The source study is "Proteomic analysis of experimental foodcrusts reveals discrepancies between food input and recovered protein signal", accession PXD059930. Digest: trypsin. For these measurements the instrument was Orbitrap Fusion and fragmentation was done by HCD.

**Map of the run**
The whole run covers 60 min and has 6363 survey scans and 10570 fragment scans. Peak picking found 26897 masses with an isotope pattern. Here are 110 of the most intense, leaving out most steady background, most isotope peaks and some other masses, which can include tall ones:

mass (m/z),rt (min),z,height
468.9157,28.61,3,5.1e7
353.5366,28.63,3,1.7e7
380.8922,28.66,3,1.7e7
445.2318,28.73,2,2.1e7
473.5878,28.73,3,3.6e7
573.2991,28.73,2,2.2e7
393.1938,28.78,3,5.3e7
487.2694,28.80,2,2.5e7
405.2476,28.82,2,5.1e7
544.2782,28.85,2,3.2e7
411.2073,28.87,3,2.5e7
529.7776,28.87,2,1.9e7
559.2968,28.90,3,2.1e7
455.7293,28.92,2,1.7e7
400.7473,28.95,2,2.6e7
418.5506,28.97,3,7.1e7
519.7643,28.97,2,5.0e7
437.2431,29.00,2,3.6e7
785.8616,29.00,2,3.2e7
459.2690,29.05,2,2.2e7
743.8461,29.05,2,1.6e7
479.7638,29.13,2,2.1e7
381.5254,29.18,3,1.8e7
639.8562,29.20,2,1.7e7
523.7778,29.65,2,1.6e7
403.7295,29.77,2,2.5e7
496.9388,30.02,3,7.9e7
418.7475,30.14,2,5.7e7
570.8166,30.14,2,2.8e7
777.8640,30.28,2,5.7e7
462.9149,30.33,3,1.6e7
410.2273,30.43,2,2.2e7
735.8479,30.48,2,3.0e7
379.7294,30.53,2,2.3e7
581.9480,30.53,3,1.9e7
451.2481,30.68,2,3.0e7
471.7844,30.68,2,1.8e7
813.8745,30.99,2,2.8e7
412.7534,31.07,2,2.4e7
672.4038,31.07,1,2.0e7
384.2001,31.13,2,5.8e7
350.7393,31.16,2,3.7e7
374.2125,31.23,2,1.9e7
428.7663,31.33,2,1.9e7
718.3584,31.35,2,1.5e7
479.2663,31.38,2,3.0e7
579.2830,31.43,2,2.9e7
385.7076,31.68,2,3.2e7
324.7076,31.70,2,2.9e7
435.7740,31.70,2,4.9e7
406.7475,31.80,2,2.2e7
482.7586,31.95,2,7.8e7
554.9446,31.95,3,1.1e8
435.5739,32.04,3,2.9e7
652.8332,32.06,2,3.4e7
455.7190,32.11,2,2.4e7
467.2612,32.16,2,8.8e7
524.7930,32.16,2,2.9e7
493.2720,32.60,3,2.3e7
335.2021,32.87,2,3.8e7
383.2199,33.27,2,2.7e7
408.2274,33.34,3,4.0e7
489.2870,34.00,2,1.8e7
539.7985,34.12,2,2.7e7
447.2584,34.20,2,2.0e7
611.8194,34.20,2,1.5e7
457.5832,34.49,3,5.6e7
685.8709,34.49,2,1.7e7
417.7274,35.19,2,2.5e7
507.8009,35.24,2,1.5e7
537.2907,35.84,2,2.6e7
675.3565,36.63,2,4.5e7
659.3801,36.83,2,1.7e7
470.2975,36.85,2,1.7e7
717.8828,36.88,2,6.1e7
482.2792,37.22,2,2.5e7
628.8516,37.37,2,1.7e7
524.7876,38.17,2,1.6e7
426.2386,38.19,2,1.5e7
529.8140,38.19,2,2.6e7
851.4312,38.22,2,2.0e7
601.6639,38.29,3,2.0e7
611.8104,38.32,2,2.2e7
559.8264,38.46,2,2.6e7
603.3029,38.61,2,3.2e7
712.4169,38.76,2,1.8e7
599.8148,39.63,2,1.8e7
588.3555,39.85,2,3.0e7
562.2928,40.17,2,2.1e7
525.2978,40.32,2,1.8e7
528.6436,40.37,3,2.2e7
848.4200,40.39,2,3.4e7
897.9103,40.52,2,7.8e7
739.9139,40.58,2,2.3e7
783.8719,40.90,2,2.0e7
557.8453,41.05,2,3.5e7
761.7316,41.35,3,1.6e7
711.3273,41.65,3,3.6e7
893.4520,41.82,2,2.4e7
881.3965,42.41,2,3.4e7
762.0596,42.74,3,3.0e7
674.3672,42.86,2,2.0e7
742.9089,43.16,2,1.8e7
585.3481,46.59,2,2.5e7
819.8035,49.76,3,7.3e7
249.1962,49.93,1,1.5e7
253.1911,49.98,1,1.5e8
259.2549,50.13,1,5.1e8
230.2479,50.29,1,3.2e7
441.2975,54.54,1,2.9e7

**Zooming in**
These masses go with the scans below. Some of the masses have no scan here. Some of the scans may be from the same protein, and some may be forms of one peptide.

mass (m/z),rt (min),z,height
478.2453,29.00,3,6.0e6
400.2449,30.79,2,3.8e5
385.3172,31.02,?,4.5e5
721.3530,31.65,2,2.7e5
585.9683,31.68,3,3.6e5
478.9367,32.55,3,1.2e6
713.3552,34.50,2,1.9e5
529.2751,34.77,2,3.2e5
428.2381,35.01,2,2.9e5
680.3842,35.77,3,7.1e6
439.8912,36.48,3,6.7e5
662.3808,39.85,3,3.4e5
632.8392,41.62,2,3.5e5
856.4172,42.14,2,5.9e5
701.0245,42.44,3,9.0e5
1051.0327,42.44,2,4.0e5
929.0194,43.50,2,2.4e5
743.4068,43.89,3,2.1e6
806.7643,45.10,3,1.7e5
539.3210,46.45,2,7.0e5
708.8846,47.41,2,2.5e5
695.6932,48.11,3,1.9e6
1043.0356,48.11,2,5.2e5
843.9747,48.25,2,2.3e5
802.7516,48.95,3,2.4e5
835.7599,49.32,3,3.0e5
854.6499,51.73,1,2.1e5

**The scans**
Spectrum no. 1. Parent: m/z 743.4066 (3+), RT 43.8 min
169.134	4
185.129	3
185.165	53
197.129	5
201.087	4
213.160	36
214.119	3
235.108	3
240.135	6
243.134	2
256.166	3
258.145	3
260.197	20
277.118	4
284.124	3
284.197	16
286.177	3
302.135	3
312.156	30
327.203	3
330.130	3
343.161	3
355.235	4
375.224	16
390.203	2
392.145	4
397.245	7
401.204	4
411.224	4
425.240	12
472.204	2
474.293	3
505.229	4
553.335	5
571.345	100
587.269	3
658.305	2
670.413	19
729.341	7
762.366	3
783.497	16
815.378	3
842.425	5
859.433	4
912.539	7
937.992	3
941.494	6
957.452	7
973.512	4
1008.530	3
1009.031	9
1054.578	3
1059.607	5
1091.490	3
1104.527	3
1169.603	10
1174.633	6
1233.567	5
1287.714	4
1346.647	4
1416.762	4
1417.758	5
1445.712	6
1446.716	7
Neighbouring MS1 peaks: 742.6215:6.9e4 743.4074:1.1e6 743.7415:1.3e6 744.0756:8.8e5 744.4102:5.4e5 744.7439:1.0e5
Ions assigned: 260.197 (y2) | 375.224 (y3) | 474.293 (y4) | 571.345 (y5) | 286.177 (y5^2+) | 670.413 (y6) | 783.497 (y7) | 912.539 (y8) | 1059.607 (y9) | 1174.633 (y10) | 1287.714 (y11) | 1416.762 (y12) | 1008.530 (y18^2+) | 213.160 (b2) | 284.197 (b3) | 355.235 (b4) | 941.494 (b9) | 1054.578 (b10) | 1169.603 (b11) | 1445.712 (b13) | 553.335 (y5-18) | 185.165 (a2) | 169.134 (int VP-28) | 185.129 (int LA) | 197.129 (int VP) | 201.087 (int AE) | 214.119 (int AAA) | 240.135 (int EK-18) | 243.134 (int EL) | 256.166 (int LAA) | 258.145 (int EK) | 277.118 (int FE) | 312.156 (int PVD) | 327.203 (int LAAA) | 330.130 (int AEE) | 343.161 (int AAAE) | 390.203 (int FEL) | 392.145 (int DFE) | 411.224 (int VPVD) | 425.240 (int PVDL) | 505.229 (int ELDF) | 1417.758 (y12 iso1) | 1446.716 (b13 iso1)
ID: VLAAAEEKELDFELVPVDLK - 0.99
From: glutathione transferase (BVRB_9g206010, A0A0J8BQR3)

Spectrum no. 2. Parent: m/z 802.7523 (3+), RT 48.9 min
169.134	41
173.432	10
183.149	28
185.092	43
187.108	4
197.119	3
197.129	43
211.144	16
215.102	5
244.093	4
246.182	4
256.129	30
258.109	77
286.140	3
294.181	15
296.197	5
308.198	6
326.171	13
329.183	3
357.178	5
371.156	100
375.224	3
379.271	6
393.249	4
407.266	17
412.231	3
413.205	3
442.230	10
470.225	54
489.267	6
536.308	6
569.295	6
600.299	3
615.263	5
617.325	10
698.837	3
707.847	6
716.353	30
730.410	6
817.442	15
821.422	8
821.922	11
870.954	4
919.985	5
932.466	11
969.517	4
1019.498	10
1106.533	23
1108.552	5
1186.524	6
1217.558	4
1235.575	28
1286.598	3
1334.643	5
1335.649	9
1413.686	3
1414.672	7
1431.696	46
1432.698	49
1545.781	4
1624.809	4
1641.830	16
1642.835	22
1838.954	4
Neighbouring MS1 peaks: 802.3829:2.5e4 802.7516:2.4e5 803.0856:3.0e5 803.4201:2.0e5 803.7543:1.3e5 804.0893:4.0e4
Ions assigned: 246.182 (y2) | 375.224 (y3) | 489.267 (y4) | 617.325 (y5) | 730.410 (y6) | 817.442 (y7) | 932.466 (y8) | 1019.498 (y9) | 1106.533 (y10) | 1235.575 (y11) | 1334.643 (y12) | 1431.696 (y13) | 716.353 (y13^2+) | 1641.830 (y15) | 821.422 (y15^2+) | 870.954 (y16^2+) | 185.092 (b2) | 256.129 (b3) | 371.156 (b4) | 470.225 (b5) | 569.295 (b6) | 600.299 (y5-17) | 1217.558 (y11-18) | 1413.686 (y13-18) | 1414.672 (y13-17) | 1624.809 (y15-17) | 442.230 (a5) | 169.134 (int VP-28) | 183.149 (int PL-28) | 187.108 (int DV-28) | 197.129 (int VP) | 211.144 (int PL) | 215.102 (int DV) | 244.093 (int NE) | 258.109 (int AAD) | 286.140 (int ADV) | 294.181 (int PVP) | 296.197 (int VVP) | 308.198 (int PLP) | 326.171 (int PVE) | 329.183 (int SLQ) | 357.178 (int AADV) | 393.249 (int VPVP) | 407.266 (int PVPL) | 413.205 (int PVES) | 536.308 (int PLPVE) | 615.263 (int PVESSD) | 821.922 (y15^2+ iso1) | 1432.698 (y13 iso1) | 1642.835 (y15 iso1)
ID: [+42.0106]-AAADVVPVPLPVESSDSLQNEVK - 0.99
From: Small ribosomal subunit protein uS7 domain-containing protein (BVRB_3g050700, A0A0J8CS67)

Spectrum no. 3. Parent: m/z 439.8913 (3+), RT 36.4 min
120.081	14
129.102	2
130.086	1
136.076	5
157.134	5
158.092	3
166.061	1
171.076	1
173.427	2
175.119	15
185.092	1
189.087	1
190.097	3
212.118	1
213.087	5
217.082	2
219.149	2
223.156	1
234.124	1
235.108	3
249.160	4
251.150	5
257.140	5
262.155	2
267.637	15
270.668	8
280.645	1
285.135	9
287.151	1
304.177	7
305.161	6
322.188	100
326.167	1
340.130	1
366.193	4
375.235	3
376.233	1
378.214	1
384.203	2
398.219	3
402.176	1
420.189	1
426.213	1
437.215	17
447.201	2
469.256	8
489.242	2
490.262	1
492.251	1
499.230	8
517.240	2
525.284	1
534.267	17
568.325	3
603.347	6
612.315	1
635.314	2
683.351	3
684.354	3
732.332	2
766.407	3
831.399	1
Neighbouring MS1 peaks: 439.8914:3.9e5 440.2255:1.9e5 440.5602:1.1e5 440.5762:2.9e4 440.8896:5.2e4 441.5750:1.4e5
Ions assigned: 175.119 (y1) | 437.215 (y3) | 534.267 (y4) | 267.637 (y4^2+) | 635.314 (y5) | 322.188 (b3) | 469.256 (b4) | 568.325 (b5) | 683.351 (b6) | 158.092 (y1-17) | 305.161 (y2-17) | 420.189 (y3-17) | 517.240 (y4-17) | 732.332 (y6-18) | 831.399 (y7-18) | 304.177 (b3-18) | 157.134 (a2) | 185.092 (int PD-28) | 189.087 (int DT-28) | 213.087 (int PD) | 217.082 (int DT) | 223.156 (int LH-28) | 251.150 (int LH) | 257.140 (int HF-28) | 285.135 (int HF) | 384.203 (int HFV) | 398.219 (int LHF) | 499.230 (int HFVD) | 120.081 (immonium F)
ID: ALHFVDTPDFR - 0.99
From: Aspergillus nuclease S1 (BVRB_8g199660, A0A0J8B9W4)

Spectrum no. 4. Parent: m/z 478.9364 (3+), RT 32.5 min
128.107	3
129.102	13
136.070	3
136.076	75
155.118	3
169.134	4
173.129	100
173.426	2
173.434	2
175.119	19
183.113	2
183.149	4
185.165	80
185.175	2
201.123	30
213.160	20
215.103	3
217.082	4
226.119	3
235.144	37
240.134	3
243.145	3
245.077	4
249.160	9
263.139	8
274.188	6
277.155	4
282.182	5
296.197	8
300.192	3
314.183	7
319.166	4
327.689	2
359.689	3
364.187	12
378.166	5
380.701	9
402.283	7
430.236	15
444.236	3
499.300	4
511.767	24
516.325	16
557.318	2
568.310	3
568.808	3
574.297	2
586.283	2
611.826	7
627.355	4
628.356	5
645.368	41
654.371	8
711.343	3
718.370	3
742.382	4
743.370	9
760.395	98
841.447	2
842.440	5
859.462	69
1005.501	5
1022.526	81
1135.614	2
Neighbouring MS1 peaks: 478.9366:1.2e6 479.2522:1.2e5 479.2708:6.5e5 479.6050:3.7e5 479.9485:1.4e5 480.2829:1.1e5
Ions assigned: 175.119 (y1) | 274.188 (y2) | 402.283 (y3) | 516.325 (y4) | 645.368 (y5) | 760.395 (y6) | 380.701 (y6^2+) | 859.462 (y7) | 430.236 (y7^2+) | 1022.526 (y8) | 511.767 (y8^2+) | 1135.614 (y9) | 568.310 (y9^2+) | 611.826 (y10^2+) | 213.160 (b2) | 300.192 (b3) | 499.300 (y4-17) | 627.355 (y5-18) | 314.183 (y5-18^2+) | 742.382 (y6-18) | 743.370 (y6-17) | 841.447 (y7-18) | 842.440 (y7-17) | 1005.501 (y8-17) | 282.182 (b3-18) | 185.165 (a2) | 173.129 (int LS-28) | 183.113 (int LS-18) | 201.123 (int LS) | 215.103 (int VD) | 217.082 (int DE-28) | 235.144 (int YV-28) | 243.145 (int NK) | 245.077 (int DE) | 249.160 (int IY-28) | 263.139 (int YV) | 277.155 (int IY) | 364.187 (int SIY) | 378.166 (int YVD) | 136.076 (immonium Y) | 568.808 (y9^2+ iso1)
ID: VLSIYVDENKVR - 0.99
From: Tr-type G domain-containing protein (BVRB_2g045680, A0A0J8BDB7)

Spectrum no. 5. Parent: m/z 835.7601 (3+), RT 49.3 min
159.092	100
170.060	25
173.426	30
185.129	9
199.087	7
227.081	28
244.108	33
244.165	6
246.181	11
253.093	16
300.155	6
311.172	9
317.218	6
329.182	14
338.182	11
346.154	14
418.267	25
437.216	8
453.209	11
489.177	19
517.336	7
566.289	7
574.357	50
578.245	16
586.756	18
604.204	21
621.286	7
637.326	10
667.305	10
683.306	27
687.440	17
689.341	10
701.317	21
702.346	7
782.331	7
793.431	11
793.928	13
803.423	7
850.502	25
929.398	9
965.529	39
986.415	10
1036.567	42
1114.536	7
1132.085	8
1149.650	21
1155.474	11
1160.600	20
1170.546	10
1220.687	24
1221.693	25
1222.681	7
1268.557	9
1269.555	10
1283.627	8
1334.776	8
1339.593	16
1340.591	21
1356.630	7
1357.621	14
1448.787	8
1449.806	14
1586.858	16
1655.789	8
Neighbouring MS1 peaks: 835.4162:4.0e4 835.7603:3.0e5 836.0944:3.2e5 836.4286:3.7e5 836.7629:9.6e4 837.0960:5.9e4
Ions assigned: 246.181 (y2) | 317.218 (y3) | 418.267 (y4) | 517.336 (y5) | 574.357 (y6) | 687.440 (y7) | 850.502 (y8) | 965.529 (y9) | 1036.567 (y10) | 1149.650 (y11) | 1220.687 (y12) | 1448.787 (y14) | 793.431 (y15^2+) | 244.108 (b2) | 586.756 (b10^2+) | 1356.630 (b12) | 185.129 (int IA) | 253.093 (int HD) | 300.155 (int DIA) | 329.182 (int GVTA) | 338.182 (int TVH) | 437.216 (int HDIA) | 453.209 (int TVHD) | 159.092 (immonium W) | 793.928 (y15^2+ iso1) | 1221.693 (y12 iso1)
ID: WGFDDVTVHDIALADYIGVTAVK - 0.99
From: Small ribosomal subunit protein uS7 domain-containing protein (BVRB_3g050700, A0A0J8CS67)

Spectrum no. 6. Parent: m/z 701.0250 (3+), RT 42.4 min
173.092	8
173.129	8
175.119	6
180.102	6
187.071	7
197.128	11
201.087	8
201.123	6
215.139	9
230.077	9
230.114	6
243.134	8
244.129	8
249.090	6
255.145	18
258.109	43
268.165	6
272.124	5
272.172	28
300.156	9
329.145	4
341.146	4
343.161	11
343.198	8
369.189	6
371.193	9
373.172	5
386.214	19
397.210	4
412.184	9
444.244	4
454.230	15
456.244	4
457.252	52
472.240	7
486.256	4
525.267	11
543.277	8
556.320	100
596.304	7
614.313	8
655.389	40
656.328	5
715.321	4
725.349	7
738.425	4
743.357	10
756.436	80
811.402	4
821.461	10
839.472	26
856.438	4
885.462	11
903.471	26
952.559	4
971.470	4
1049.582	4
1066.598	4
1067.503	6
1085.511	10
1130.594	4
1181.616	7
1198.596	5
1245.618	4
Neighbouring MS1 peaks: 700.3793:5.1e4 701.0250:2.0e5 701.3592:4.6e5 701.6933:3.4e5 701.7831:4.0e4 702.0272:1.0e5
Ions assigned: 175.119 (y1) | 272.172 (y2) | 386.214 (y3) | 457.252 (y4) | 556.320 (y5) | 655.389 (y6) | 756.436 (y7) | 903.471 (y8) | 1130.594 (y10) | 1245.618 (y11) | 258.109 (b3) | 371.193 (b4) | 472.240 (b5) | 543.277 (b6) | 614.313 (b7) | 743.357 (b8) | 856.438 (b9) | 971.470 (b10) | 1085.511 (b11) | 1198.596 (b12) | 255.145 (y2-17) | 369.189 (y3-17) | 738.425 (y7-18) | 839.472 (y8-64) | 885.462 (y8-18) | 952.559 (y9-64) | 1066.598 (y10-64) | 454.230 (b5-18) | 525.267 (b6-18) | 596.304 (b7-18) | 725.349 (b8-18) | 1067.503 (b11-18) | 230.114 (a3) | 343.198 (a4) | 444.244 (a5) | 173.092 (int TA) | 173.129 (int TV-28) | 187.071 (int GE) | 197.128 (int LT-18) | 201.087 (int AE) | 201.123 (int TV) | 215.139 (int LT) | 230.077 (int DN) | 243.134 (int EL) | 244.129 (int TAA) | 249.090 (int M[+15.9949]T) | 272.124 (int AAE) | 300.156 (int GEL) | 343.161 (int LDN) | 373.172 (int TAAE) | 456.244 (int LDNL)
ID: AGELTAAELDNLM[+15.9949]TVVANPR - 0.99
From: 40S ribosomal protein S18 (BVRB_005520, A0A0J8B411)

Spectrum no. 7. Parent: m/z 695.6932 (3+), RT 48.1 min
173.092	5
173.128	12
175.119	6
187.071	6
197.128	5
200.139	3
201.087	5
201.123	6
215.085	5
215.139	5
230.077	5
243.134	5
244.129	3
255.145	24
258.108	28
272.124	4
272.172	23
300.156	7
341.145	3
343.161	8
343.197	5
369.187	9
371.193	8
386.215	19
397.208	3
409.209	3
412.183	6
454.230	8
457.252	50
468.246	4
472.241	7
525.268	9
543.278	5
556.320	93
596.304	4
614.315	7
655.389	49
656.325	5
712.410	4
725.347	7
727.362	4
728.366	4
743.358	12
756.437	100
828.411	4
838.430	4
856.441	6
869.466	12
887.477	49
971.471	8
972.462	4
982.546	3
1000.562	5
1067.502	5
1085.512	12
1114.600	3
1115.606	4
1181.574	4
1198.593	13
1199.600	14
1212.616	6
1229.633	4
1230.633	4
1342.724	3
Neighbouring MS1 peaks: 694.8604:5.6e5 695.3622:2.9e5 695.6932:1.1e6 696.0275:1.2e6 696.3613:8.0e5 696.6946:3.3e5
Compared with scan 6, the neutral mass is about 16.00 Da lighter. Recurring here: that scan's b12, y1, y2, y3, y4, y5, y6 and y7. Moved by the same mass: that scan's y8 to 887.477, y10 to 1114.600, y11 to 1229.633.
Ions assigned: 175.119 (y1) | 272.172 (y2) | 386.215 (y3) | 457.252 (y4) | 556.320 (y5) | 655.389 (y6) | 756.437 (y7) | 887.477 (y8) | 1000.562 (y9) | 1114.600 (y10) | 1229.633 (y11) | 1342.724 (y12) | 258.108 (b3) | 371.193 (b4) | 472.241 (b5) | 543.278 (b6) | 614.315 (b7) | 743.358 (b8) | 856.441 (b9) | 971.471 (b10) | 1085.512 (b11) | 1198.593 (b12) | 255.145 (y2-17) | 369.187 (y3-17) | 869.466 (y8-18) | 982.546 (y9-18) | 454.230 (b5-18) | 525.268 (b6-18) | 596.304 (b7-18) | 725.347 (b8-18) | 838.430 (b9-18) | 1067.502 (b11-18) | 1181.574 (b12-17) | 343.197 (a4) | 173.092 (int TA) | 173.128 (int TV-28) | 187.071 (int GE) | 197.128 (int LT-18) | 201.087 (int AE) | 201.123 (int TV) | 215.139 (int LT) | 230.077 (int DN) | 243.134 (int EL) | 244.129 (int TAA) | 272.124 (int AAE) | 300.156 (int GEL) | 343.161 (int LDN) | 1115.606 (y10 iso1) | 1199.600 (b12 iso1) | 1230.633 (y11 iso1)
ID: AGELTAAELDNLMTVVANPR - 0.99
From: 40S ribosomal protein S18 (BVRB_005520, A0A0J8B411)

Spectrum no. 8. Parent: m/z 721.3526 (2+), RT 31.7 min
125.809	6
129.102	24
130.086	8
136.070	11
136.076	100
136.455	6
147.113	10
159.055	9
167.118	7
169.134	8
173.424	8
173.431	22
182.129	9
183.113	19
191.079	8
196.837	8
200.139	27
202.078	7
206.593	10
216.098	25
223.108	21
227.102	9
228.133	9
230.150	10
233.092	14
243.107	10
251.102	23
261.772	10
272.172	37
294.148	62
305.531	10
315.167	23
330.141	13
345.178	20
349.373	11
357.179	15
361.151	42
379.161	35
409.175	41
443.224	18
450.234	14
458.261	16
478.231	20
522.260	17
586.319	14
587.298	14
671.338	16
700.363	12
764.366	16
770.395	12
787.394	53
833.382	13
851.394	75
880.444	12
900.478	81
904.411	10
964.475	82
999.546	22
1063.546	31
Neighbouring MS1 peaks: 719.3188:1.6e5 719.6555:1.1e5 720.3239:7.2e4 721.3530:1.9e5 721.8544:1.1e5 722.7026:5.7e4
Ions assigned: 147.113 (y1) | 294.148 (y2) | 409.175 (y3) | 522.260 (y4) | 764.366 (y6) | 851.394 (y7) | 964.475 (y8) | 1063.546 (y9) | 251.102 (b2) | 379.161 (b3) | 478.231 (b4) | 129.102 (y1-18) | 130.086 (y1-17) | 230.150 (y2-64) | 345.178 (y3-64) | 458.261 (y4-64) | 586.319 (y5-64) | 700.363 (y6-64) | 787.394 (y7-64) | 833.382 (y7-18) | 900.478 (y8-64) | 999.546 (y9-64) | 587.298 (y10-18^2+) | 233.092 (b2-18) | 361.151 (b3-18) | 223.108 (a2) | 450.234 (a4) | 200.139 (int QV-28) | 216.098 (int SQ) | 228.133 (int QV) | 243.107 (int NQ) | 315.167 (int SQV) | 330.141 (int SNQ) | 357.179 (int QLD) | 443.224 (int LSNQ) | 136.076 (immonium Y)
ID: YSQVLSNQLDM[+15.9949]K - 0.99
From: 40S ribosomal protein S18 (BVRB_005520, A0A0J8B411)

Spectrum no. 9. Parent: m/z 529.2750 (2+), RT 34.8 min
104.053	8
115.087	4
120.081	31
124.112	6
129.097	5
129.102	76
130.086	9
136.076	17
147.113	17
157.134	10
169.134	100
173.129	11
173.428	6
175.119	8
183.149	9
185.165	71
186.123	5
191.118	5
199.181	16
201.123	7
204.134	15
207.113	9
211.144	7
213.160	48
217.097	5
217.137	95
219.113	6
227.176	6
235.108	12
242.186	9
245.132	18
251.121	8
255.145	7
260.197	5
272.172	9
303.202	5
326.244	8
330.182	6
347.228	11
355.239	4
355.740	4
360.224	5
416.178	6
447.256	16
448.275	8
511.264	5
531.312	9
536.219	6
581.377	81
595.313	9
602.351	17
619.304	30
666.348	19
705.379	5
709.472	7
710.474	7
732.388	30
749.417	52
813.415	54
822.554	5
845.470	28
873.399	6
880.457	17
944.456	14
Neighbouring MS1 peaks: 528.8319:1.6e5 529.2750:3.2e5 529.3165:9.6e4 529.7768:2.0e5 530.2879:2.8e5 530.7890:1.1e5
Ions assigned: 147.113 (y1) | 260.197 (y2) | 347.228 (y3) | 448.275 (y4) | 595.313 (y5) | 666.348 (y6) | 813.415 (y7) | 944.456 (y8) | 245.132 (b2) | 129.102 (y1-18) | 130.086 (y1-17) | 242.186 (y2-18) | 531.312 (y5-64) | 602.351 (y6-64) | 749.417 (y7-64) | 880.457 (y8-64) | 217.137 (a2) | 104.053 (immonium M) | 120.081 (immonium F)
ID: IMFAM[+15.9949]TSIK - 0.99
From: 40S ribosomal protein S18 (BVRB_005520, A0A0J8B411)

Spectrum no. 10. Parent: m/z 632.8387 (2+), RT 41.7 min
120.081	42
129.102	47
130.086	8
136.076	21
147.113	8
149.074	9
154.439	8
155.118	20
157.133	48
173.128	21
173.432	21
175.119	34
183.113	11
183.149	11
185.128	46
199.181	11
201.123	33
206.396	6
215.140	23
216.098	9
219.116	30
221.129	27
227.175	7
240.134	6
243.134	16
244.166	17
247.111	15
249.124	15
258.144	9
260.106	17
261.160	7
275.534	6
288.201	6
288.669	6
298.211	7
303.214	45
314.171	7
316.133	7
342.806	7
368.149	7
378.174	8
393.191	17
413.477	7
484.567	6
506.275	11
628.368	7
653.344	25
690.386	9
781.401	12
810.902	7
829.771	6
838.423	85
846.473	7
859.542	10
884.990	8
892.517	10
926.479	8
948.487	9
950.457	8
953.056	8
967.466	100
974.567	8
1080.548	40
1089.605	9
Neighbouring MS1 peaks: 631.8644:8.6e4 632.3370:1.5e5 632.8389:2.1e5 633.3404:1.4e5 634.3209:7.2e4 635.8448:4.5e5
Ions assigned: 175.119 (y1) | 393.191 (y3) | 506.275 (y4) | 653.344 (y5) | 781.401 (y6) | 838.423 (y7) | 967.466 (y8) | 1080.548 (y9) | 185.128 (b2) | 298.211 (b3) | 157.133 (a2) | 173.128 (int LS-28) | 183.113 (int LS-18) | 199.181 (int LI-28) | 201.123 (int LS) | 215.140 (int IE-28) | 227.175 (int LI) | 243.134 (int IE) | 261.160 (int FL) | 120.081 (immonium F)
ID: ALIEGQFLSMR - 0.99
From: Xylulose kinase (BVRB_008960, A0A0J8B661)

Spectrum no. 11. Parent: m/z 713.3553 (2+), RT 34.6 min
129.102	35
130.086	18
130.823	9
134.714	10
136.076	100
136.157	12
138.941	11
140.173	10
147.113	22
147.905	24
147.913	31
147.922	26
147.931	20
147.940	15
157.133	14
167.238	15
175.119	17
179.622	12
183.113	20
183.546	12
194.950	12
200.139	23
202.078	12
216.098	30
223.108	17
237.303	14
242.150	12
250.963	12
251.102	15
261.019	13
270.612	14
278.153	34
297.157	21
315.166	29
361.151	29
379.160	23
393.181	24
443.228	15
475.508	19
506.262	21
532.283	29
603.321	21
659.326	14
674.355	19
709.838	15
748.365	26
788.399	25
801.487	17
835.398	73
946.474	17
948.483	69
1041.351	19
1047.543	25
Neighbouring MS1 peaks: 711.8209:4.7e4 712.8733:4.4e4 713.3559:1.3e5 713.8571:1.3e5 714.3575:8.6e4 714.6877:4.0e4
Relative to scan 8, the neutral mass is about 15.99 Da lighter. Recurring here: that scan's b2, b3 and y1. Moved by the same mass: that scan's y2 to 278.153, y3 to 393.181, y4 to 506.262, y6 to 748.365, y7 to 835.398.
Ions assigned: 147.113 (y1) | 278.153 (y2) | 393.181 (y3) | 506.262 (y4) | 748.365 (y6) | 835.398 (y7) | 948.483 (y8) | 1047.543 (y9) | 251.102 (b2) | 379.160 (b3) | 129.102 (y1-18) | 130.086 (y1-17) | 361.151 (b3-18) | 223.108 (a2) | 216.098 (int SQ) | 242.150 (int QL) | 297.157 (int SQV-18) | 315.166 (int SQV) | 136.076 (immonium Y)
ID: YSQVLSNQLDMK - 0.99
From: 40S ribosomal protein S18 (BVRB_005520, A0A0J8B411)

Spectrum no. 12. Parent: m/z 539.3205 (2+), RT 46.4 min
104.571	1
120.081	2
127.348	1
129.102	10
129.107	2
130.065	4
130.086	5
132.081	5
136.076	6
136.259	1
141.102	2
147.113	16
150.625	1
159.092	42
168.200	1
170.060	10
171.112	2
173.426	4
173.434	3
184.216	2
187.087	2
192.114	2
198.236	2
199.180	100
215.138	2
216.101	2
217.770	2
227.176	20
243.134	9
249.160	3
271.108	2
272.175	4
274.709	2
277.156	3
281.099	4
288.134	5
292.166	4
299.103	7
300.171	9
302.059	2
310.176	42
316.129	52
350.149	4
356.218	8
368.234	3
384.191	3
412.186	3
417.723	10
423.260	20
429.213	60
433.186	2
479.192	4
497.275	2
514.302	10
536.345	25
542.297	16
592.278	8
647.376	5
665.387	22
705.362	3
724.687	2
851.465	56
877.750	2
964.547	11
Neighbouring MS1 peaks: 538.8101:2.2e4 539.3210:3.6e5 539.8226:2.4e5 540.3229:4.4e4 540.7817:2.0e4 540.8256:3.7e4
Ions assigned: 147.113 (y1) | 310.176 (y2) | 423.260 (y3) | 536.345 (y4) | 665.387 (y5) | 851.465 (y6) | 964.547 (y7) | 227.176 (b2) | 542.297 (b4) | 129.102 (y1-18) | 130.086 (y1-17) | 292.166 (y2-18) | 647.376 (y5-18) | 417.723 (y6-17^2+) | 199.180 (a2) | 514.302 (a4) | 215.138 (int EL-28) | 243.134 (int EL) | 249.160 (int IY-28) | 272.175 (int LW-28) | 277.156 (int IY) | 288.134 (int WE-28) | 300.171 (int LW) | 316.129 (int WE) | 356.218 (int ELI) | 429.213 (int LWE) | 136.076 (immonium Y) | 159.092 (immonium W)
ID: LLWELIYK - 0.99
From: glutathione transferase (BVRB_9g206010, A0A0J8BQR3)

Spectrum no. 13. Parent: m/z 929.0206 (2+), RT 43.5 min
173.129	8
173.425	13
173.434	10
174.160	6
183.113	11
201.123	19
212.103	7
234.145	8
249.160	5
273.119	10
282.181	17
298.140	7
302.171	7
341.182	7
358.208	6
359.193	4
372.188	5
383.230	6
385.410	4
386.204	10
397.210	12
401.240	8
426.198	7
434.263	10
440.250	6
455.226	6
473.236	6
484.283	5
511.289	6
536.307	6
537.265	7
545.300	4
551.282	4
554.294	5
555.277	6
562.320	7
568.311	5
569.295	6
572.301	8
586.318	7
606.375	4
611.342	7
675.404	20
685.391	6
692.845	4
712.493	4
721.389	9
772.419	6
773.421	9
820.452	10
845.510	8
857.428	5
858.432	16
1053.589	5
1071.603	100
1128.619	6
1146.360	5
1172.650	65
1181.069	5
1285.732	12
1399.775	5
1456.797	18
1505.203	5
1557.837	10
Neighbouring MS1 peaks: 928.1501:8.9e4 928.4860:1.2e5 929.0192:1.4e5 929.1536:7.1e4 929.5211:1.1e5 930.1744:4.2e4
Ions assigned: 234.145 (y2) | 434.263 (y4) | 562.320 (y5) | 675.404 (y6) | 845.510 (y8) | 1071.603 (y10) | 536.307 (y10^2+) | 1172.650 (y11) | 1285.732 (y12) | 1399.775 (y13) | 1456.797 (y14) | 1557.837 (y15) | 201.123 (b2) | 401.240 (b4) | 572.301 (b6) | 685.391 (b7) | 545.300 (y5-17) | 1053.589 (y10-18) | 820.452 (y16-17^2+) | 183.113 (b2-18) | 282.181 (b3-18) | 383.230 (b4-18) | 440.250 (b5-18) | 554.294 (b6-18) | 555.277 (b6-17) | 173.129 (a2) | 273.119 (int TGN) | 298.140 (int PEA) | 302.171 (int TVT) | 359.193 (int TVTG) | 372.188 (int VTGN) | 386.204 (int TGNI) | 397.210 (int PEAV)
ID: VTVTGNITPEAVLQTVSK - 0.99
From: HMA domain-containing protein (BVRB_4g095130, A0A0J8BBC3)

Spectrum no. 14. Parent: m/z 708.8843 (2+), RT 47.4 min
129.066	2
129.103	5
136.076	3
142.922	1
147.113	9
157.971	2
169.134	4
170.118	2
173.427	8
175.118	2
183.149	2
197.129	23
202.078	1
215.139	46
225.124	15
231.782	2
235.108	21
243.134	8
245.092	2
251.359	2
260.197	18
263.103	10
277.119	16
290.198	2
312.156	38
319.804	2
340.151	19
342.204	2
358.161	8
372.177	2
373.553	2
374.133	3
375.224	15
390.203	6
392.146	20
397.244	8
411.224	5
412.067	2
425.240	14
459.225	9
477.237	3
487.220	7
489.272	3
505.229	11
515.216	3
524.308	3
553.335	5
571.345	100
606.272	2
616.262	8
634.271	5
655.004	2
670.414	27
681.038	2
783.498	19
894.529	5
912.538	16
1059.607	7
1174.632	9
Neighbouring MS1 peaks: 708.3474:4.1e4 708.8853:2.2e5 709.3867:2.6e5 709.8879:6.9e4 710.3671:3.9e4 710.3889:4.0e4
Against scan 1, the neutral mass is about 811.44 Da lighter. The peaks in common include scan 1's y2, y3, y5, y6, y7, y8, y9 and y10. Moved by the same mass: scan 1's b10 to 243.134 (b2 here), b11 to 358.161 (b3 here), b13 to 634.271 (b5 here).
Ions assigned: 147.113 (y1) | 260.197 (y2) | 375.224 (y3) | 571.345 (y5) | 670.414 (y6) | 783.498 (y7) | 912.538 (y8) | 1059.607 (y9) | 1174.632 (y10) | 243.134 (b2) | 358.161 (b3) | 505.229 (b4) | 634.271 (b5) | 129.103 (y1-18) | 553.335 (y5-18) | 894.529 (y8-18) | 225.124 (b2-18) | 340.151 (b3-18) | 487.220 (b4-18) | 616.262 (b5-18) | 215.139 (a2) | 477.237 (a4) | 169.134 (int VP-28) | 197.129 (int VP) | 235.108 (int DF-28) | 263.103 (int DF) | 277.119 (int FE) | 312.156 (int PVD) | 342.204 (int ELV) | 374.133 (int DFE-18) | 390.203 (int FEL) | 392.146 (int DFE) | 411.224 (int VPVD) | 425.240 (int PVDL) | 489.272 (int FELV)
ID: ELDFELVPVDLK - 0.99
From: glutathione transferase (BVRB_9g206010, A0A0J8BQR3)

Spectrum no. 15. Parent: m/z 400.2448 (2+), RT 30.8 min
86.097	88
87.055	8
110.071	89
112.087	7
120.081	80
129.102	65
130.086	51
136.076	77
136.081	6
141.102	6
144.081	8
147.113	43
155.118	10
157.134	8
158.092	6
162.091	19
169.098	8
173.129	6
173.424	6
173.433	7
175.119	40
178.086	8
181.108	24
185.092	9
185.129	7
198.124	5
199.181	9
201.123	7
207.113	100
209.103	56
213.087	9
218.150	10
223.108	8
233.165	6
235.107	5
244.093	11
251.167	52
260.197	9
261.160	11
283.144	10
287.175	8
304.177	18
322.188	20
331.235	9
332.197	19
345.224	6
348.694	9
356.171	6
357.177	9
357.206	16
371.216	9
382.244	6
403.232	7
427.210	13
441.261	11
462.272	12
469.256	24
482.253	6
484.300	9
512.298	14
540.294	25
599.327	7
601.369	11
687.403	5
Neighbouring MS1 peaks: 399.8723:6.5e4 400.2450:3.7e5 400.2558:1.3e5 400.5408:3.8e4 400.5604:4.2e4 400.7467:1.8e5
Ions assigned: 147.113 (y1) | 260.197 (y2) | 331.235 (y3) | 209.103 (b2) | 322.188 (b3) | 469.256 (b4) | 540.294 (b5) | 129.102 (y1-18) | 130.086 (y1-17) | 304.177 (b3-18) | 181.108 (a2) | 441.261 (a4) | 512.298 (a5) | 157.134 (int AL-28) | 185.129 (int AL) | 233.165 (int LF-28) | 261.160 (int LF) | 332.197 (int ALF) | 403.232 (int ALFA) | 86.097 (immonium L/I) | 110.071 (immonium H) | 120.081 (immonium F)
ID: HALFAIK - 0.65
From: Proteasome subunit alpha type (BVRB_015080, A0A0J8B1C6), if the peptide is right

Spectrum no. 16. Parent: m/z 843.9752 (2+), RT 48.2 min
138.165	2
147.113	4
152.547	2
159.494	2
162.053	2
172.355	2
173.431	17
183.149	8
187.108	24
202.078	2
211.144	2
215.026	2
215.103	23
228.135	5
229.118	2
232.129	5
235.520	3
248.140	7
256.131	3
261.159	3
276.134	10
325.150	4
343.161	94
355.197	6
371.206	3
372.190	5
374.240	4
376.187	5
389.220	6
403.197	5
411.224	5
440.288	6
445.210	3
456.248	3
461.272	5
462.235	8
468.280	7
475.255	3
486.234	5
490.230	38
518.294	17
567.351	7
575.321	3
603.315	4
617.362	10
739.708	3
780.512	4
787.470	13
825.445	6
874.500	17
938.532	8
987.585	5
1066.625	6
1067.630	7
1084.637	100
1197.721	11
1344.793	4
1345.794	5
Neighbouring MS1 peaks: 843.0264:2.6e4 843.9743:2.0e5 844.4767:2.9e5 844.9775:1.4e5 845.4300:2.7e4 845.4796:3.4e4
Ions assigned: 147.113 (y1) | 374.240 (y3) | 461.272 (y4) | 518.294 (y5) | 617.362 (y6) | 787.470 (y8) | 874.500 (y9) | 987.585 (y10) | 1084.637 (y11) | 1197.721 (y12) | 1344.793 (y13) | 215.103 (b2) | 343.161 (b3) | 490.230 (b4) | 603.315 (b5) | 1066.625 (y11-18) | 325.150 (b3-18) | 187.108 (a2) | 462.235 (a4) | 575.321 (a5) | 183.149 (int LP-28) | 211.144 (int LP) | 228.135 (int VQ) | 248.140 (int QF-28) | 261.159 (int FL) | 276.134 (int QF) | 355.197 (int PISG) | 372.190 (int GSNI) | 389.220 (int QFL) | 468.280 (int PISGL) | 567.351 (int PISGLV) | 1067.630 (y11-18 iso1) | 1345.794 (y13 iso1)
ID: DVQFLPISGLVGSNIK - 0.98
From: Tr-type G domain-containing protein (BVRB_2g045680, A0A0J8BDB7)

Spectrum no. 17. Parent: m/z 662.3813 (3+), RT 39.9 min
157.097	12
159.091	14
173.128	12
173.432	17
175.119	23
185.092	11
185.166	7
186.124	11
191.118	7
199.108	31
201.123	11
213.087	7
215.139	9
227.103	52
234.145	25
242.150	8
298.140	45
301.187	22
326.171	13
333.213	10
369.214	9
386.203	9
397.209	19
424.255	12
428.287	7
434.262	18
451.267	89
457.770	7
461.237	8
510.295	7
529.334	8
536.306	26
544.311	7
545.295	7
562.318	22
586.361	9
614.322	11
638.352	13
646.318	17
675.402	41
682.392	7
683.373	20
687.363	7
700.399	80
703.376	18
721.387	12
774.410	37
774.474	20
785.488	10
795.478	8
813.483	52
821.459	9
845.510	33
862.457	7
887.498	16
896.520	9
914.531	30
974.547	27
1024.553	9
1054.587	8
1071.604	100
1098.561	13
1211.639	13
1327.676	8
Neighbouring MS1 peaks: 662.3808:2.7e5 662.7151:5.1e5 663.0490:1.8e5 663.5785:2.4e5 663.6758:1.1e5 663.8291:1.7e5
Compared with scan 13, the neutral mass is about 128.10 Da heavier. Recurring here: that scan's y2, y4, y5, y6, y8, y10 and y10^2+. Moved by the same mass: scan 13's b4 to 529.334 (b5 here), b6 to 700.399 (b7 here), b7 to 813.483 (b8 here).
Ions assigned: 234.145 (y2) | 333.213 (y3) | 434.262 (y4) | 562.318 (y5) | 675.402 (y6) | 774.474 (y7) | 845.510 (y8) | 974.547 (y9) | 1071.604 (y10) | 536.306 (y10^2+) | 428.287 (b4) | 529.334 (b5) | 586.361 (b6) | 700.399 (b7) | 813.483 (b8) | 914.531 (b9) | 457.770 (b9^2+) | 544.311 (y5-18) | 545.295 (y5-17) | 1054.587 (y10-17) | 682.392 (b7-18) | 683.373 (b7-17) | 795.478 (b8-18) | 896.520 (b9-18) | 785.488 (a8) | 173.128 (int VT-28) | 199.108 (int TP) | 201.123 (int VT) | 215.139 (int IT) | 227.103 (int PE) | 242.150 (int LQ) | 298.140 (int PEA) | 386.203 (int TGNI) | 397.209 (int PEAV) | 510.295 (int PEAVL) | 638.352 (int PEAVLQ)
ID: KVTVTGNITPEAVLQTVSK - 0.99
From: HMA domain-containing protein (BVRB_4g095130, A0A0J8BBC3)

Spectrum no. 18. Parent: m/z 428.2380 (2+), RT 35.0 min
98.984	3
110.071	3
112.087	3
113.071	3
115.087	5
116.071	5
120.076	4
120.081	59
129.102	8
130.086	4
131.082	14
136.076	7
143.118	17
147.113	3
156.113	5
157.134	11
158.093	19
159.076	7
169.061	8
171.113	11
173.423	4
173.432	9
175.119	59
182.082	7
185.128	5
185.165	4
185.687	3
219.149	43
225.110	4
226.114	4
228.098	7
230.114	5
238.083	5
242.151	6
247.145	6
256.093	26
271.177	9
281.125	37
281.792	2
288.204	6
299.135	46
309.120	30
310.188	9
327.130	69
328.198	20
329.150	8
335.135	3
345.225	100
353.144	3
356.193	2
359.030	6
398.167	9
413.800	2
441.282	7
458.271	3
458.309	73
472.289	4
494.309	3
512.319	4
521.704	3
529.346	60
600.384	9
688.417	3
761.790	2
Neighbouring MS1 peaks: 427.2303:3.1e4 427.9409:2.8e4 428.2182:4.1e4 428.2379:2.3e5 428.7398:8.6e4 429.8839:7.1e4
Ions assigned: 175.119 (y1) | 288.204 (y2) | 345.225 (y3) | 458.309 (y4) | 529.346 (y5) | 600.384 (y6) | 169.061 (b2) | 256.093 (b3) | 327.130 (b4) | 398.167 (b5) | 158.093 (y1-17) | 271.177 (y2-17) | 328.198 (y3-17) | 441.282 (y4-17) | 512.319 (y5-17) | 238.083 (b3-18) | 309.120 (b4-18) | 228.098 (a3) | 299.135 (a4) | 131.082 (int SA-28) | 143.118 (int IG-28) | 157.134 (int AI-28) | 159.076 (int SA) | 171.113 (int IG) | 185.128 (int AI) | 230.114 (int SAA) | 242.151 (int AIG) | 112.087 (immonium R-17)
ID: [-17.0265]-QGSAAIGLR - 0.99
From: Proteasome subunit alpha type (BVRB_015080, A0A0J8B1C6)

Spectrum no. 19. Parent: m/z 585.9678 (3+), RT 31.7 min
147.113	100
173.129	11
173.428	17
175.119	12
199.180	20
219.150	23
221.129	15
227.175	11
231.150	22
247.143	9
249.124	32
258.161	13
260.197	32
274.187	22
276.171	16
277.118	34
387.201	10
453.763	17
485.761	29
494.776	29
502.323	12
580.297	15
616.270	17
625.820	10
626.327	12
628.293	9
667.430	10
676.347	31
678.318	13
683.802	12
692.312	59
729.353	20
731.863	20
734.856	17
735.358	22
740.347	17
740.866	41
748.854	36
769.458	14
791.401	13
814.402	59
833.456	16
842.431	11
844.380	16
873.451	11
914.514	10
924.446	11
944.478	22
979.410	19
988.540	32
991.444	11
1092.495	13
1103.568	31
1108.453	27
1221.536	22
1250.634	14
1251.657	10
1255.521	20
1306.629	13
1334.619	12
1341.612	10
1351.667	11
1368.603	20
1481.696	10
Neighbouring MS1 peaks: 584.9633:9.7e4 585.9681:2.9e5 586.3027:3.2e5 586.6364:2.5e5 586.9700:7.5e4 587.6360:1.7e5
Ions assigned: 147.113 (y1) | 260.197 (y2) | 502.323 (y4) | 988.540 (y9) | 494.776 (y9^2+) | 1103.568 (y10) | 1250.634 (y11) | 625.820 (y11^2+) | 676.347 (y12^2+) | 740.866 (y13^2+) | 814.402 (y14^2+) | 276.171 (b2) | 692.312 (b12^2+) | 748.854 (b13^2+) | 731.863 (y13-18^2+) | 258.161 (b2-18) | 387.201 (b3-18) | 683.802 (b12-17^2+) | 740.347 (b13-17^2+) | 580.297 (precursor-17^3+) | 199.180 (int LI-28) | 221.129 (int TF-28) | 227.175 (int LI) | 249.124 (int TF) | 277.118 (int FE) | 626.327 (y11^2+ iso1)
ID: KFETFDGASRDELIK - 0.99
From: Proteasome subunit alpha type (BVRB_015080, A0A0J8B1C6)

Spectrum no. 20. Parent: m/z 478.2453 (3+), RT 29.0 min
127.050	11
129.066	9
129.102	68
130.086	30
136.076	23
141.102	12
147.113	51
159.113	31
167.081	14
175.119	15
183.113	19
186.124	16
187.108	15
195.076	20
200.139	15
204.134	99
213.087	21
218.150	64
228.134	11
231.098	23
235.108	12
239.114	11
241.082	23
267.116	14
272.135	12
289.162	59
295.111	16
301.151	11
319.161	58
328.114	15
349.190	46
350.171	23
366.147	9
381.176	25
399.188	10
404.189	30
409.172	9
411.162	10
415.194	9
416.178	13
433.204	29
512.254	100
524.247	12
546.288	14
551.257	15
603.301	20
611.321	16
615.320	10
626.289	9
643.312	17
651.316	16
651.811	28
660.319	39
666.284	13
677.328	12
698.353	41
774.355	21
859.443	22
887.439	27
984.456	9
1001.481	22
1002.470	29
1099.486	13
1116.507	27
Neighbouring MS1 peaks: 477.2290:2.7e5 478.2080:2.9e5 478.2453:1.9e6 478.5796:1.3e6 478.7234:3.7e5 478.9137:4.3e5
Ions assigned: 147.113 (y1) | 204.134 (y2) | 319.161 (y3) | 433.204 (y4) | 546.288 (y5) | 677.328 (y6) | 603.301 (y11^2+) | 660.319 (y12^2+) | 228.134 (b2) | 887.439 (b8) | 129.102 (y1-18) | 130.086 (y1-17) | 186.124 (y2-18) | 187.108 (y2-17) | 301.151 (y3-18) | 415.194 (y4-18) | 416.178 (y4-17) | 651.316 (y12-18^2+) | 651.811 (y12-17^2+) | 200.139 (a2) | 859.443 (a8)
ID: INTDRGVMLNDGK - 0.99

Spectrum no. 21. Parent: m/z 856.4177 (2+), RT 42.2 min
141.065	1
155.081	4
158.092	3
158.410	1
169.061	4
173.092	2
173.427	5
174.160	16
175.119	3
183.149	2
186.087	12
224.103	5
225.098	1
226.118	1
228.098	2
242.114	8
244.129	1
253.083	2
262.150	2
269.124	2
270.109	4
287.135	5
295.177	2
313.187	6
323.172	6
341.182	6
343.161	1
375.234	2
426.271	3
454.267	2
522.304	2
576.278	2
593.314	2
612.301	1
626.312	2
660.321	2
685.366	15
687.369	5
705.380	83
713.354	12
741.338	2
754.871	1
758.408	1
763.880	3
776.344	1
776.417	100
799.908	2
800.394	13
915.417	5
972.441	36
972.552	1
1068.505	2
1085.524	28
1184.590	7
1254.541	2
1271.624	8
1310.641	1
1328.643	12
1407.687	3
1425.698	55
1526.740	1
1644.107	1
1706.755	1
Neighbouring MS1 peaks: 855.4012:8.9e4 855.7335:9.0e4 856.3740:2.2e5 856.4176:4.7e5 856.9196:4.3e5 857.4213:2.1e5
Ions assigned: 175.119 (y1) | 262.150 (y2) | 375.234 (y3) | 522.304 (y4) | 685.366 (y5) | 800.394 (y6) | 915.417 (y7) | 972.441 (y8) | 1085.524 (y9) | 1184.590 (y10) | 1271.624 (y11) | 1328.643 (y12) | 1425.698 (y13) | 713.354 (y13^2+) | 1526.740 (y14) | 763.880 (y14^2+) | 186.087 (b2) | 287.135 (b3) | 1068.505 (y9-17) | 1310.641 (y12-18) | 1407.687 (y13-18) | 754.871 (y14-18^2+) | 169.061 (b2-17) | 269.124 (b3-18) | 270.109 (b3-17) | 158.092 (a2) | 155.081 (int PG) | 173.092 (int AT) | 224.103 (int PGS-18) | 226.118 (int GSV-18) | 242.114 (int PGS) | 244.129 (int GSV) | 341.182 (int PGSV) | 343.161 (int TPGS) | 454.267 (int PGSVL)
ID: NATPGSVLGDDYFLSR - 0.99
From: Aspergillus nuclease S1 (BVRB_8g199660, A0A0J8B9W4)

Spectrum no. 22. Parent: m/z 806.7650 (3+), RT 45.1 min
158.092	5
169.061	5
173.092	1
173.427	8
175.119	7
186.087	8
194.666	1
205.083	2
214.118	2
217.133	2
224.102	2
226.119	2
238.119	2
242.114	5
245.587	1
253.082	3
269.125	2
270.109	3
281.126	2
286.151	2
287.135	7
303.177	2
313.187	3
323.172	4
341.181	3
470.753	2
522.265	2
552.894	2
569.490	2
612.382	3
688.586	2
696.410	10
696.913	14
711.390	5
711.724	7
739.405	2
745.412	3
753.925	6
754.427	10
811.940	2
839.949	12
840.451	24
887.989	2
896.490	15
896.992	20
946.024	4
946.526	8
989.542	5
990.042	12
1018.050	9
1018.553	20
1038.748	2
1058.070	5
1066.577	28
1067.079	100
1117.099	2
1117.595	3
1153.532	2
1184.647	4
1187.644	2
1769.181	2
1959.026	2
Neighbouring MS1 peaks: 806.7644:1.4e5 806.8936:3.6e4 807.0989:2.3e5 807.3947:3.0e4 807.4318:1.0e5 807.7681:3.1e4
Against scan 21, the neutral mass is about 706.45 Da heavier. Recurring here: scan 21's b2, b3 and y1. Moved by the same mass, divided by the ion's charge: scan 21's y13^2+ to 1066.577 (y19^2+ here), y14^2+ to 1117.099 (y20^2+ here).
Ions assigned: 175.119 (y1) | 303.177 (y2) | 612.382 (y5) | 696.410 (y11^2+) | 753.925 (y12^2+) | 839.949 (y14^2+) | 896.490 (y15^2+) | 946.024 (y16^2+) | 989.542 (y17^2+) | 1018.050 (y18^2+) | 1066.577 (y19^2+) | 711.390 (y19^3+) | 1117.099 (y20^2+) | 186.087 (b2) | 287.135 (b3) | 286.151 (y2-17) | 745.412 (y12-17^2+) | 1058.070 (y19-17^2+) | 169.061 (b2-17) | 269.125 (b3-18) | 270.109 (b3-17) | 158.092 (a2) | 224.102 (int PGS-18) | 242.114 (int PGS) | 341.181 (int PGSV) | 696.913 (y11^2+ iso1) | 711.724 (y19^3+ iso1) | 754.427 (y12^2+ iso1) | 840.451 (y14^2+ iso1) | 896.992 (y15^2+ iso1) | 946.526 (y16^2+ iso1) | 990.042 (y17^2+ iso1) | 1018.553 (y18^2+ iso1) | 1117.595 (y20^2+ iso1)
ID: NATPGSVLGDDYFLSRLPIVQR - 0.99
From: Aspergillus nuclease S1 (BVRB_8g199660, A0A0J8B9W4)

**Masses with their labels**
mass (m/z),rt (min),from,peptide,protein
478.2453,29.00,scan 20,INTDRGVMLNDGK,-
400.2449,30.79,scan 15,HALFAIK (uncertain),"Proteasome subunit alpha type (A0A0J8B1C6), if the peptide is right"
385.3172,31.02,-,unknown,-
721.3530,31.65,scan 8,YSQVLSNQLDM[+15.9949]K,40S ribosomal protein S18 (A0A0J8B411)
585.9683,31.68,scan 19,KFETFDGASRDELIK,Proteasome subunit alpha type (A0A0J8B1C6)
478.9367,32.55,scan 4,VLSIYVDENKVR,Tr-type G domain-containing protein (A0A0J8BDB7)
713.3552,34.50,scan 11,YSQVLSNQLDMK,40S ribosomal protein S18 (A0A0J8B411)
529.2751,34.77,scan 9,IMFAM[+15.9949]TSIK,40S ribosomal protein S18 (A0A0J8B411)
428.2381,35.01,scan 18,[-17.0265]-QGSAAIGLR,Proteasome subunit alpha type (A0A0J8B1C6)
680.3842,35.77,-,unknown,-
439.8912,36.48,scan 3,ALHFVDTPDFR,Aspergillus nuclease S1 (A0A0J8B9W4)
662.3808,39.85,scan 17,KVTVTGNITPEAVLQTVSK,HMA domain-containing protein (A0A0J8BBC3)
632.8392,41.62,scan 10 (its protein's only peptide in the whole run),ALIEGQFLSMR,Xylulose kinase (A0A0J8B661) (rests on one peptide)
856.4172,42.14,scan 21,NATPGSVLGDDYFLSR,Aspergillus nuclease S1 (A0A0J8B9W4)
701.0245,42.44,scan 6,AGELTAAELDNLM[+15.9949]TVVANPR,40S ribosomal protein S18 (A0A0J8B411)
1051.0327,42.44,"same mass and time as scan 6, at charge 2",AGELTAAELDNLM[+15.9949]TVVANPR,40S ribosomal protein S18 (A0A0J8B411)
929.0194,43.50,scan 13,VTVTGNITPEAVLQTVSK,HMA domain-containing protein (A0A0J8BBC3)
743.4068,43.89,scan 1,VLAAAEEKELDFELVPVDLK,glutathione transferase (A0A0J8BQR3)
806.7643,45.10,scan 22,NATPGSVLGDDYFLSRLPIVQR,Aspergillus nuclease S1 (A0A0J8B9W4)
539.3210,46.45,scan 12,LLWELIYK,glutathione transferase (A0A0J8BQR3)
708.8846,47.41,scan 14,ELDFELVPVDLK,glutathione transferase (A0A0J8BQR3)
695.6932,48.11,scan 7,AGELTAAELDNLMTVVANPR,40S ribosomal protein S18 (A0A0J8B411)
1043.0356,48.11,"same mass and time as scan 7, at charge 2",AGELTAAELDNLMTVVANPR,40S ribosomal protein S18 (A0A0J8B411)
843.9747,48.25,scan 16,DVQFLPISGLVGSNIK,Tr-type G domain-containing protein (A0A0J8BDB7)
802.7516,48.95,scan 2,[+42.0106]-AAADVVPVPLPVESSDSLQNEVK,Small ribosomal subunit protein uS7 domain-containing protein (A0A0J8CS67)
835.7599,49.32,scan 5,WGFDDVTVHDIALADYIGVTAVK,Small ribosomal subunit protein uS7 domain-containing protein (A0A0J8CS67)
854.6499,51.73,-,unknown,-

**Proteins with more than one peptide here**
- Scans 1, 12 and 14: 3 peptides of glutathione transferase (BVRB_9g206010, A0A0J8BQR3). These scans cover residues 17-36 and 113-120 of its 213 residues.
- Scans 2 and 5: 2 peptides of Small ribosomal subunit protein uS7 domain-containing protein (BVRB_3g050700, A0A0J8CS67). These scans cover residues 2-24 and 29-51 of its 211 residues.
- Scans 3, 21 and 22: 3 peptides of Aspergillus nuclease S1 (BVRB_8g199660, A0A0J8B9W4). These scans cover residues 83-93 and 253-274 of its 310 residues.
- Scans 4 and 16: 2 peptides of Tr-type G domain-containing protein (BVRB_2g045680, A0A0J8BDB7). These scans cover residues 288-303 and 378-389 of its 533 residues.
- Scans 6, 7, 8, 9 and 11: 3 peptides of 40S ribosomal protein S18 (BVRB_005520, A0A0J8B411). These scans cover residues 26-34, 56-75 and 95-106 of its 152 residues.
- Scans 13 and 17: 2 peptides of HMA domain-containing protein (BVRB_4g095130, A0A0J8BBC3). These scans cover residues 41-59 of its 120 residues.
- Scans 18 and 19: 2 peptides of Proteasome subunit alpha type (BVRB_015080, A0A0J8B1C6). These scans cover residues 31-39 and 175-189 of its 274 residues. Scan 15 may belong here too.